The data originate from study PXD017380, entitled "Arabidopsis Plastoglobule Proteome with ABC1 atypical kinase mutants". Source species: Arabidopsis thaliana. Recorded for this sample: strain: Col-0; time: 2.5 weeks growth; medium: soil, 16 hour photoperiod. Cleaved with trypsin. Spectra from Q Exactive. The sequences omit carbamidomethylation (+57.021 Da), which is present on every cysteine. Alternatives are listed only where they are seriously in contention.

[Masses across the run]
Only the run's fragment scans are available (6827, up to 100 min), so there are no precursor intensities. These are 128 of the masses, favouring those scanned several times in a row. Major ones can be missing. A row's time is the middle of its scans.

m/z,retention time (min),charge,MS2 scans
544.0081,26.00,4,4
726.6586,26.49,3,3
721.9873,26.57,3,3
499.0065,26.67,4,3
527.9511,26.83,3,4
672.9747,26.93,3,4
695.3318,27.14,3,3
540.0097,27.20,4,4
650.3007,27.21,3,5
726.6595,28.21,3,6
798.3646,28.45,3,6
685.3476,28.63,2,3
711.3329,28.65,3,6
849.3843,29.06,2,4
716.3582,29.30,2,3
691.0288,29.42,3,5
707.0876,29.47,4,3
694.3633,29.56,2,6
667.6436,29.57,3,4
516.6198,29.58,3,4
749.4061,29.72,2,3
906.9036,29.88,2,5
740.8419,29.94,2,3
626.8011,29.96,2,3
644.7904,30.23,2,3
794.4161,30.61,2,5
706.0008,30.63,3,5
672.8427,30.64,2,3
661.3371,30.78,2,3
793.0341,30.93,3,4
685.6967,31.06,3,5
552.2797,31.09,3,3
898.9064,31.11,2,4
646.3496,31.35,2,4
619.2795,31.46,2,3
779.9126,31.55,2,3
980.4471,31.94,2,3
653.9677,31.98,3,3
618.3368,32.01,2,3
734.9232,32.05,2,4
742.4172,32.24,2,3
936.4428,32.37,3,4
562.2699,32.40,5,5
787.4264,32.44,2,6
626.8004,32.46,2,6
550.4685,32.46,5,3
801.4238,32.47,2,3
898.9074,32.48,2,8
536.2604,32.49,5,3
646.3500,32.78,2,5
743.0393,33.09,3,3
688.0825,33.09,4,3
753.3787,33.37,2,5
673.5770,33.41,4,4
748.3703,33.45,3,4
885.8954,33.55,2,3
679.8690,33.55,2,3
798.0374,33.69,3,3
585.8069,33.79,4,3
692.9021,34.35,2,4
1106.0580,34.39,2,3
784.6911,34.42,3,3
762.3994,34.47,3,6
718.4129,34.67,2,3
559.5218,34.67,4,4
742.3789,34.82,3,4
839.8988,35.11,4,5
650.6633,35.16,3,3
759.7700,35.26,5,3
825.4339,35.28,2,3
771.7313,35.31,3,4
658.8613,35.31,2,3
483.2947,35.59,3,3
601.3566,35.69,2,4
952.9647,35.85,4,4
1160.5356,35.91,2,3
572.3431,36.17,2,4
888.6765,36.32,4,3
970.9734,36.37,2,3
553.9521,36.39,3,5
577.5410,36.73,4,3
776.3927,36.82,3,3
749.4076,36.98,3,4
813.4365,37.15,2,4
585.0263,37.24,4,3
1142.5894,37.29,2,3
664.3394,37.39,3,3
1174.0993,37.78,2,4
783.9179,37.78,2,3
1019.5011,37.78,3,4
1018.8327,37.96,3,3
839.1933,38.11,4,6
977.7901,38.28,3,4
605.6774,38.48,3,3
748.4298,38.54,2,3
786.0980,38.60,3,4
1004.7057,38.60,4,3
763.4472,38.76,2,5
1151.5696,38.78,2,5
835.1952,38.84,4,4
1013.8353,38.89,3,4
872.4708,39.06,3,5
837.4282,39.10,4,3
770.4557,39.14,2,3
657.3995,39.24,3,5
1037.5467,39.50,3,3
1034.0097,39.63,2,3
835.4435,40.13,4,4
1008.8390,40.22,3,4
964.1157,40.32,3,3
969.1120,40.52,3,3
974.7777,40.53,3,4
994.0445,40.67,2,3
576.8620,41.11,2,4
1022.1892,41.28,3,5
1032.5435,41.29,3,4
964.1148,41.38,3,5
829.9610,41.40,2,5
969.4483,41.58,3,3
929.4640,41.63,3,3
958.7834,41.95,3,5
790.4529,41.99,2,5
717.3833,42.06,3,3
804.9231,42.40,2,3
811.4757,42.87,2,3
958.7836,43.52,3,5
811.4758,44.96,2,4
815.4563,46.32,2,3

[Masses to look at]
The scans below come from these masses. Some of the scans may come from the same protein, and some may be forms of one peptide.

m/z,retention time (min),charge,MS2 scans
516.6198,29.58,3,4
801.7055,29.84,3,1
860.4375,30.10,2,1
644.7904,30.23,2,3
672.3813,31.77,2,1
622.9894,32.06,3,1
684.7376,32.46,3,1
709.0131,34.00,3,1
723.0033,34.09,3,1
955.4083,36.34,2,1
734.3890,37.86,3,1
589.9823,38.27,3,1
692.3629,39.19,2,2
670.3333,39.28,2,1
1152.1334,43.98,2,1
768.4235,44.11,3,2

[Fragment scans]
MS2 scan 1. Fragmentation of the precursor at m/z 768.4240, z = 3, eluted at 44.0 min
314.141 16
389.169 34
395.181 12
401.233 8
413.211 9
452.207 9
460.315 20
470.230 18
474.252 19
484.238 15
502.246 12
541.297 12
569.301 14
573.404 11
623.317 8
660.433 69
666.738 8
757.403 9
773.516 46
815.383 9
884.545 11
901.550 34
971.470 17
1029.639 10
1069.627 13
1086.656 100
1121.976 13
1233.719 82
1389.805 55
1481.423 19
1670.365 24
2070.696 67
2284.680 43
Shortlist:
1. SSVDLPESVGVFGQQISLSLLK, secure, 99%
Protein: Probable plastid-lipid-associated protein 3, chloroplastic (PAP3, O82291)
Marked peaks: 389.169: b4; 460.315: y4; 470.230: int. PESVG; 484.238: b5-H2O; 502.246: b5; 573.404: y5; 660.433: y6; 773.516: y7; 815.383: b8; 884.545: y8-NH3; 971.470: b10; 1029.639: y9; 1069.627: y10-NH3; 1086.656: y10; 1233.719: y11; 1389.805: y13

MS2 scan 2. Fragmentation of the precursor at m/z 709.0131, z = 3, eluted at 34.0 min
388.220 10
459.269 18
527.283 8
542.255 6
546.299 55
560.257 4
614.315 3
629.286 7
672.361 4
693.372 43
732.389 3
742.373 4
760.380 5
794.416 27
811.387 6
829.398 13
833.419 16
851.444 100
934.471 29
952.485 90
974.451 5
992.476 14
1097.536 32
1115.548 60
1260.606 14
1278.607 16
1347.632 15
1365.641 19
Shortlist:
1. TVSSGISGASYYTGTFSAVNR, probable, 90%
Protein: Photosystem II stability/assembly factor HCF136, chloroplastic (HCF136, O82660)
Marked peaks: 459.269: y4; 527.283: b6-H2O; 546.299: y5; 614.315: b7-H2O; 693.372: y6; 732.389: a9; 742.373: b9-H2O; 760.380: b9; 794.416: y7; 829.398: b10-H2O; 833.419: y8-H2O; 851.444: y8; 934.471: y9-H2O; 952.485: y9; 992.476: b11-H2O; 1097.536: y10-H2O; 1115.548: y10; 1260.606: y11-H2O; 1278.607: y11; 1347.632: y12-H2O; 1365.641: y12

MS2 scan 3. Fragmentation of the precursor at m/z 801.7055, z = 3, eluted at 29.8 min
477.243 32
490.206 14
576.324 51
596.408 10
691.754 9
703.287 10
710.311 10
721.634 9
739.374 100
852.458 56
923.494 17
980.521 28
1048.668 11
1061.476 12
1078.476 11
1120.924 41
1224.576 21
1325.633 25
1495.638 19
Shortlist:
1. ATEDKSAEM[+15.9949]VTDEGAIYVTSNR, probable, 90%
Protein: Photosystem II stability/assembly factor HCF136, chloroplastic (HCF136, O82660)
Marked peaks: 477.243: y4; 490.206: b9 2+; 703.287: b13-H2O 2+; 739.374: y6; 852.458: y7; 923.494: y8; 980.521: y9; 1078.476: b10; 1224.576: y11; 1325.633: y12

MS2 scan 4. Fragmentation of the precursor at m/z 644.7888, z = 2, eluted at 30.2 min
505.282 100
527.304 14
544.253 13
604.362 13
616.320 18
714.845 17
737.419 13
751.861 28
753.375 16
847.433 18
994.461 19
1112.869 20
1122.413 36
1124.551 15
Shortlist:
1. M[+15.9949]FM[+15.9949]ENVPNFK, probable, 90%
Protein: Ferredoxin--NADP reductase, root isozyme 1, chloroplastic (RFNR1, Q9M0V6)
Marked peaks: 505.282: y4; 847.433: y7; 994.461: y8

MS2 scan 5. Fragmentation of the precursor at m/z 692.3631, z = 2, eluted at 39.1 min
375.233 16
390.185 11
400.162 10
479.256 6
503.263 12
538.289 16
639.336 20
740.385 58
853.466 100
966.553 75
Shortlist:
1. GSSWLLTTYLDK, probable, 90%
Protein: Probable plastid-lipid-associated protein 3, chloroplastic (PAP3, O82291)
Marked peaks: 400.162: b4-H2O; 538.289: y4; 639.336: y5; 740.385: y6; 853.466: y7; 966.553: y8

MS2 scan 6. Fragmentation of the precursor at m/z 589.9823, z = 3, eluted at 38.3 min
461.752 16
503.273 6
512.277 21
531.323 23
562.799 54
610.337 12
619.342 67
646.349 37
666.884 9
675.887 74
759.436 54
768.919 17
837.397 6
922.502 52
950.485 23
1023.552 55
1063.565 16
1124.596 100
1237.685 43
Relative to scan 5, the neutral mass is about 384.21 Da heavier. Shifted by that mass: scan 5's y4 to 922.502 (y7 here), y5 to 1023.552 (y8 here), y6 to 1124.596 (y9 here), y7 to 1237.685 (y10 here).
Shortlist:
1. GSSWLLTTYLDKDLR, secure, 99%
Protein: Probable plastid-lipid-associated protein 3, chloroplastic (PAP3, O82291)
Marked peaks: 461.752: y7 2+; 503.273: y8-H2O 2+; 512.277: y8 2+; 531.323: y4; 562.799: y9 2+; 610.337: y10-H2O 2+; 619.342: y10 2+; 646.349: y5; 666.884: y11-H2O 2+; 675.887: y11 2+; 759.436: y6; 768.919: y12 2+; 922.502: y7; 1023.552: y8; 1124.596: y9; 1237.685: y10

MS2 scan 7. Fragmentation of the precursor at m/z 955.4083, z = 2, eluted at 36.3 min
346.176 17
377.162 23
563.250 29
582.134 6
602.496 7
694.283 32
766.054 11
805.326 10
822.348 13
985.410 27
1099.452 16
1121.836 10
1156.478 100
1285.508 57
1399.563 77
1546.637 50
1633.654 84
Shortlist:
1. IYSFNEGNYQMWDDK, secure, 99%
Protein: Fructose-1,6-bisphosphatase 1, chloroplastic (CFBP1, P25851)
Marked peaks: 346.176: b3-H2O; 377.162: y3; 563.250: y4; 694.283: y5; 805.326: y6-NH3; 822.348: y6; 985.410: y7; 1099.452: y8; 1156.478: y9; 1285.508: y10; 1399.563: y11; 1546.637: y12; 1633.654: y13

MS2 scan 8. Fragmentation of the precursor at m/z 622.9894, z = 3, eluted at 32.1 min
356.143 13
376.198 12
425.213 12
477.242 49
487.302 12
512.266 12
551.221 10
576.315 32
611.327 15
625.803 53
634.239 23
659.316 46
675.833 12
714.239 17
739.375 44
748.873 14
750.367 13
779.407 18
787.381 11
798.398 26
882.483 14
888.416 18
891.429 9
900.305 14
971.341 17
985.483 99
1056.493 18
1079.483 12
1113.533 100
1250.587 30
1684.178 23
Shortlist:
1. GTIVFVHGAPTQSFSYR, secure, 99%
Protein: hypothetical protein (At1g52510, A0A178W824)
Marked peaks: 425.213: y3; 625.803: y11 2+; 659.316: y5; 748.873: y13 2+; 787.381: y6; 798.398: y14 2+; 882.483: b9; 888.416: y7; 985.483: y8; 1056.493: y9; 1113.533: y10; 1250.587: y11

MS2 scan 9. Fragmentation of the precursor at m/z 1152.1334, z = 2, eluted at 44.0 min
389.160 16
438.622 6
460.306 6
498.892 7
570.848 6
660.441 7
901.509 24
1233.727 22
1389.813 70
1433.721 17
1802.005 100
The same neutral mass as scan 1, in a different charge state and at about the same time. The peaks in common include that scan's b4, y4, y6, y11 and y13.
Shortlist:
1. SSVDLPESVGVFGQQISLSLLK, probable, 90%
Protein: Probable plastid-lipid-associated protein 3, chloroplastic (PAP3, O82291)
Marked peaks: 389.160: b4; 460.306: y4; 660.441: y6; 901.509: y17 2+; 1233.727: y11; 1389.813: y13; 1802.005: y17

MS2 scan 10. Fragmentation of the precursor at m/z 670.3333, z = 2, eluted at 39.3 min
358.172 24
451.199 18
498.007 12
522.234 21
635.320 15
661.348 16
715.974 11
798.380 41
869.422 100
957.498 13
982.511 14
Shortlist:
1. EDLIAYLASGCK, secure, 99%
Protein: Glutamate--cysteine ligase, chloroplastic (GSH1, P46309)
Marked peaks: 451.199: y4; 522.234: y5; 635.320: y6; 798.380: y7; 869.422: y8; 982.511: y9

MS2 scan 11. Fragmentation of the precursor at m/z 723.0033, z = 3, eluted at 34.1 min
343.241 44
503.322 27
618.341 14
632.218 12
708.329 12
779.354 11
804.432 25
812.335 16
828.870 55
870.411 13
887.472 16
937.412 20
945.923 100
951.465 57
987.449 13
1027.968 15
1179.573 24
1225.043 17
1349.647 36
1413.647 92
Shortlist:
1. IYSFNEGNYQM[+15.9949]WDDKLK, probable, 90%
Protein: Fructose-1,6-bisphosphatase 1, chloroplastic (CFBP1, P25851)
Marked peaks: 503.322: y4; 618.341: y5; 804.432: y6; 828.870: y13 2+; 937.412: y15-NH3 2+; 945.923: y15 2+; 951.465: y7; 1349.647: y11-CH4SO; 1413.647: y11

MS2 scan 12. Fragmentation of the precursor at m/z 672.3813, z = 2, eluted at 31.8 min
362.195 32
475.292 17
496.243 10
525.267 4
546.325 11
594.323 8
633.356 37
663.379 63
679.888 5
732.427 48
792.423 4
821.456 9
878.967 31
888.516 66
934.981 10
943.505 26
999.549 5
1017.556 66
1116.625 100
Shortlist:
1. QVVEGVVSAIGASK, secure, 99%
Protein: 12-oxophytodienoate reductase 3 (OPR3, Q9FUP0)
Marked peaks: 475.292: y5; 496.243: b5-NH3; 546.325: y6; 594.323: b6-H2O; 633.356: y7; 663.379: precursor-H2O 2+; 732.427: y8; 888.516: y10; 999.549: y11-H2O; 1017.556: y11; 1116.625: y12

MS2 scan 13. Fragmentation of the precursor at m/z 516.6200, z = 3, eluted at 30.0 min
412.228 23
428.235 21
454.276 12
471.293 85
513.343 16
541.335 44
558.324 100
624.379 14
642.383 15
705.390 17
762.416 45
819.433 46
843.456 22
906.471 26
Shortlist:
1. QSKLTVEGFVQPSK, uncertain, 60%
Protein: Heavy metal-associated isoprenylated plant protein 27 (HIPP27, Q67ZW1), if the peptide is right
Marked peaks: 558.324: b5; 705.390: y6; 762.416: y7; 843.456: b8

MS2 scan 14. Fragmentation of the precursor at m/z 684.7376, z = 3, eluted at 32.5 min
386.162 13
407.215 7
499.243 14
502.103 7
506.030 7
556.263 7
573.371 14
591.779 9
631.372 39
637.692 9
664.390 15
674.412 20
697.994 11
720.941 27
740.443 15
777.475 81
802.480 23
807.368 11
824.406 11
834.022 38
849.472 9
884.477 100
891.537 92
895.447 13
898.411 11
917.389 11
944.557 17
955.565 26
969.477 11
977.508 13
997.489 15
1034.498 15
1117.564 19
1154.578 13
Shortlist:
1. AAQDILLARAKANSLAQLGK, probable, 90%
Protein: Fructose-bisphosphate aldolase 1, chloroplastic (FBA1, Q9SJU4)
Marked peaks: 386.162: b4; 499.243: b5; 664.390: y13 2+; 720.941: y14 2+; 777.475: y15 2+; 834.022: y16 2+; 884.477: y9-NH3; 891.537: y17 2+; 944.557: b19-H2O 2+; 955.565: y18 2+

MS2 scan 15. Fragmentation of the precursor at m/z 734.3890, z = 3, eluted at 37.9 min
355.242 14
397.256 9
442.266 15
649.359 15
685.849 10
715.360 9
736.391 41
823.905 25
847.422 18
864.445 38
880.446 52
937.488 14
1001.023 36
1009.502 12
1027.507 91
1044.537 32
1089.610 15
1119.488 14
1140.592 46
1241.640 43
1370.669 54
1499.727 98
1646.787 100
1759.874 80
Shortlist:
1. ISGAILFEETLYQSTTDGKK, probable, 90%
Protein: Fructose-bisphosphate aldolase 1, chloroplastic (FBA1, Q9SJU4)
Marked peaks: 442.266: b5; 649.359: y6; 685.849: y12 2+; 736.391: y7; 823.905: y14 2+; 847.422: y8-NH3; 864.445: y8; 880.446: y15 2+; 1001.023: y18 2+; 1009.502: y9-H2O; 1027.507: y9; 1044.537: y19 2+; 1140.592: y10; 1241.640: y11; 1370.669: y12; 1499.727: y13; 1646.787: y14; 1759.874: y15

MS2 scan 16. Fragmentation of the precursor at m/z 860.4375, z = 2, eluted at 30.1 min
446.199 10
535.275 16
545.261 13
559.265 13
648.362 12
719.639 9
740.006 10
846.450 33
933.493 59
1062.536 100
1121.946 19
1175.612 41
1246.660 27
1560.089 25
Shortlist:
1. VSGETAIESPTIDVSSK, probable, 90%
Protein: UDP-D-apiose/UDP-D-xylose synthase 2 (AXS2, Q9SGE0)
Marked peaks: 535.275: y5; 545.261: b6; 648.362: y6; 933.493: y9; 1062.536: y10; 1175.612: y11; 1246.660: y12

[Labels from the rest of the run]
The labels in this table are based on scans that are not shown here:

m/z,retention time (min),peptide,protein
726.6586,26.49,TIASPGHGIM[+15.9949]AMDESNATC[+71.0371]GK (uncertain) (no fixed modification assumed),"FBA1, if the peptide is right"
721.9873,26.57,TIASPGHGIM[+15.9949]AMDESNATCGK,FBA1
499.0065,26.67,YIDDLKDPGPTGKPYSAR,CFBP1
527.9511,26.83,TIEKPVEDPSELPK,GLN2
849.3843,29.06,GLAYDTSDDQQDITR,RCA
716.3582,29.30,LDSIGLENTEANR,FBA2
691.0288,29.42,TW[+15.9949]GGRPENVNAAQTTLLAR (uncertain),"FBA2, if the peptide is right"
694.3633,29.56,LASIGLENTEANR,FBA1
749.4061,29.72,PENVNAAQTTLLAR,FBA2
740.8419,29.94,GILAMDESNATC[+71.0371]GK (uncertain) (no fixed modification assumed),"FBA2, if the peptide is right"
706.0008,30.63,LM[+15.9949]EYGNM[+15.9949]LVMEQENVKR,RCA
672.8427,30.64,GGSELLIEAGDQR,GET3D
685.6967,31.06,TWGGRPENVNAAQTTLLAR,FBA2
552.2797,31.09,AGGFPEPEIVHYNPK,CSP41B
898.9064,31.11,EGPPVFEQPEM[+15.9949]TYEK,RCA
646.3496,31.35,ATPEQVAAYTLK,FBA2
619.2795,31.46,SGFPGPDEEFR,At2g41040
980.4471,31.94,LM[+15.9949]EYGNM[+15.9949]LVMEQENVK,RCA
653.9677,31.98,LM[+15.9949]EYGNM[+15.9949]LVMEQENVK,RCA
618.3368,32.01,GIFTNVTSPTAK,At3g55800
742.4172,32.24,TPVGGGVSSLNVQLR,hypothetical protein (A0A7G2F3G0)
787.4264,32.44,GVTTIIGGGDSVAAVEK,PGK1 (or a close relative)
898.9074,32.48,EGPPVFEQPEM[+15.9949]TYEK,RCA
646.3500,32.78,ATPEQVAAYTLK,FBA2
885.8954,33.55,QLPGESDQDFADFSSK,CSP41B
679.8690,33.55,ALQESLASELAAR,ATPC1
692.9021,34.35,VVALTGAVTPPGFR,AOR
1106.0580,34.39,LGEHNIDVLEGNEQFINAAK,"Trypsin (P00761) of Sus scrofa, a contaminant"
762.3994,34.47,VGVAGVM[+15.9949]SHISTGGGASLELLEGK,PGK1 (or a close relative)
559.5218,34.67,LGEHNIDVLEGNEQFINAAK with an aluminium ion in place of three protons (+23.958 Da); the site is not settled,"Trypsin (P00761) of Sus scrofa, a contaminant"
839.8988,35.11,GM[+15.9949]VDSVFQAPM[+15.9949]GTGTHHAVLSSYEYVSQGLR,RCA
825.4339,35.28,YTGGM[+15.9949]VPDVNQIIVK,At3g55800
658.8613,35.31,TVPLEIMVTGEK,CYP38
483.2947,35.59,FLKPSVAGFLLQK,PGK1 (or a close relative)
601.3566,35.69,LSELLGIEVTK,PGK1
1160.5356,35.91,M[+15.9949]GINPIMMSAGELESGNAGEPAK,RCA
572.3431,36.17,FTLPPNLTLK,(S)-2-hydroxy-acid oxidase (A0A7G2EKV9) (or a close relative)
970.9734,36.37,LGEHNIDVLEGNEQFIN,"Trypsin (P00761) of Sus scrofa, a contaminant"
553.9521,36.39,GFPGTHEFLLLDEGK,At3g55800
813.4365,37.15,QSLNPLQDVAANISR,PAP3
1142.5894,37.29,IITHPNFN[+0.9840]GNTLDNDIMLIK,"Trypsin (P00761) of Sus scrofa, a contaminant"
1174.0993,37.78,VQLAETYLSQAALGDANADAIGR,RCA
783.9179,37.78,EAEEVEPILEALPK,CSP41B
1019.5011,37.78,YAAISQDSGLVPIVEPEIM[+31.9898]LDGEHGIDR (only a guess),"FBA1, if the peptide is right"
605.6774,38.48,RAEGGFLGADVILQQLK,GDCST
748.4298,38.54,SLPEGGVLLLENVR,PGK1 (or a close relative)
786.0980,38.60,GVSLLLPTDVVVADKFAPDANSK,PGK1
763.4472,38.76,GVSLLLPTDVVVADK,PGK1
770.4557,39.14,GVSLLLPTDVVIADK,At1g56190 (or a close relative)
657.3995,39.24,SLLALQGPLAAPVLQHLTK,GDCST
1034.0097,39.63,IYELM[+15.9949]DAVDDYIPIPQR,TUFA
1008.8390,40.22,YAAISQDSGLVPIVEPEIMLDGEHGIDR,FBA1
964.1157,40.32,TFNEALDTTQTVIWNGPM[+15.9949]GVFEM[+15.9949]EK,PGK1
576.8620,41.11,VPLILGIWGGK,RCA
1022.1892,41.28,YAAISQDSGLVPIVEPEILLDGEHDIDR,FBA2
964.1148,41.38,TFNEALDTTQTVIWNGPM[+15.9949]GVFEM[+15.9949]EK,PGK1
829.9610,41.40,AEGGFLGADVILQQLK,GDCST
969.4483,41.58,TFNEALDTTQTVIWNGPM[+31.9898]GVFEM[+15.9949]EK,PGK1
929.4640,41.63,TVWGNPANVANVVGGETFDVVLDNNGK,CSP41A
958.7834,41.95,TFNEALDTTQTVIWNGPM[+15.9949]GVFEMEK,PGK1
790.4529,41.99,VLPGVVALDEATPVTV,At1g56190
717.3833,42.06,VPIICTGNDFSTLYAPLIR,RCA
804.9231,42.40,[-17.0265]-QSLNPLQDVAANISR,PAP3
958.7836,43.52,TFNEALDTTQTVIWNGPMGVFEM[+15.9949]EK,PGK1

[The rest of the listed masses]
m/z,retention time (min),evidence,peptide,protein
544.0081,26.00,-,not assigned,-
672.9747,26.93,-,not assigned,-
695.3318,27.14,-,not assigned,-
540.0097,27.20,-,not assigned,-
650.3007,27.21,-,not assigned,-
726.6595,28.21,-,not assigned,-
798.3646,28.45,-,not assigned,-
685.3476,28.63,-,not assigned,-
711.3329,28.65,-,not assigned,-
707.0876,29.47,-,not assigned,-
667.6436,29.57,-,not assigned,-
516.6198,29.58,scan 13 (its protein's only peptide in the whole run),QSKLTVEGFVQPSK (uncertain),"HIPP27, if the peptide is right (rests on one peptide)"
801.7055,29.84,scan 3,ATEDKSAEM[+15.9949]VTDEGAIYVTSNR,HCF136
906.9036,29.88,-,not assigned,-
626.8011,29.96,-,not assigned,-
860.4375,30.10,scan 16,VSGETAIESPTIDVSSK,AXS2
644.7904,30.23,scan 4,M[+15.9949]FM[+15.9949]ENVPNFK,RFNR1
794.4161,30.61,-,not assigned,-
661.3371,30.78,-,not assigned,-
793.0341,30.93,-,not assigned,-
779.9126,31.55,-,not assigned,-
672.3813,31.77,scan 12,QVVEGVVSAIGASK,OPR3
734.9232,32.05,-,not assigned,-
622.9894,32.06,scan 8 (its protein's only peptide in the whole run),GTIVFVHGAPTQSFSYR,hypothetical protein (A0A178W824) (rests on one peptide)
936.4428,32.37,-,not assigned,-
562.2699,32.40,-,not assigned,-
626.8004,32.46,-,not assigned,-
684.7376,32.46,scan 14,AAQDILLARAKANSLAQLGK,FBA1
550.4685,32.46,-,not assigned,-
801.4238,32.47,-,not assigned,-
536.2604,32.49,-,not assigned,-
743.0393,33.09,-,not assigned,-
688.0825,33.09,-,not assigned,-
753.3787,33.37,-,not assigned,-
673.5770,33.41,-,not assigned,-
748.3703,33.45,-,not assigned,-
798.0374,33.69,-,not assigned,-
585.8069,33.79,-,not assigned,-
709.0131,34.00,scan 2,TVSSGISGASYYTGTFSAVNR,HCF136
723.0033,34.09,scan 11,IYSFNEGNYQM[+15.9949]WDDKLK,CFBP1
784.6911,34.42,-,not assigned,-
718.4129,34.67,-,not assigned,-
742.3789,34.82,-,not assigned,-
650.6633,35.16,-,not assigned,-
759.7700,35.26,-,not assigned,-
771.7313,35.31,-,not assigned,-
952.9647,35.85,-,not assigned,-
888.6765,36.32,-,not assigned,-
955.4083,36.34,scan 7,IYSFNEGNYQMWDDK,CFBP1
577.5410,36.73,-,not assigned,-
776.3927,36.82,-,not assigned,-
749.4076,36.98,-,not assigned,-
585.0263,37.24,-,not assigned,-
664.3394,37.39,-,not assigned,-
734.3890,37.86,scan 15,ISGAILFEETLYQSTTDGKK,FBA1
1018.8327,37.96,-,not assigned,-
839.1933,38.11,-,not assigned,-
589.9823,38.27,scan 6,GSSWLLTTYLDKDLR,PAP3
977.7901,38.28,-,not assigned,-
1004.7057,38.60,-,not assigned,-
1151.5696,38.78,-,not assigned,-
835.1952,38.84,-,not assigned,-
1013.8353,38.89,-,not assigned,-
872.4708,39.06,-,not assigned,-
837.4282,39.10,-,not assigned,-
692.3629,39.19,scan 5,GSSWLLTTYLDK,PAP3
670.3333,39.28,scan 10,EDLIAYLASGCK,GSH1
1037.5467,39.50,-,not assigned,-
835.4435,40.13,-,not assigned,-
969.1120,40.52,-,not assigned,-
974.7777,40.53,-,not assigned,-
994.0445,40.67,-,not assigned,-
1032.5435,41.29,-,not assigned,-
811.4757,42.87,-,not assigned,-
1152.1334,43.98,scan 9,SSVDLPESVGVFGQQISLSLLK,PAP3
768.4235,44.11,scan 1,SSVDLPESVGVFGQQISLSLLK,PAP3
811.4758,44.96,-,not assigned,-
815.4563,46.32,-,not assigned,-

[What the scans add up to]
- Scans 1, 5, 6 and 9: 3 peptides of Probable plastid-lipid-associated protein 3, chloroplastic (PAP3, O82291). These scans cover residues 288-309 and 341-355 of its 376 residues.
- Scans 2 and 3: 2 peptides of Photosystem II stability/assembly factor HCF136, chloroplastic (HCF136, O82660). These scans cover residues 194-215 and 234-254 of its 403 residues.
- Scans 7 and 11: 2 peptides of Fructose-1,6-bisphosphatase 1, chloroplastic (CFBP1, P25851). These scans cover residues 293-309 of its 417 residues.
- Scans 14 and 15: 2 peptides of Fructose-bisphosphate aldolase 1, chloroplastic (FBA1, Q9SJU4). These scans cover residues 113-132 and 359-378 of its 399 residues.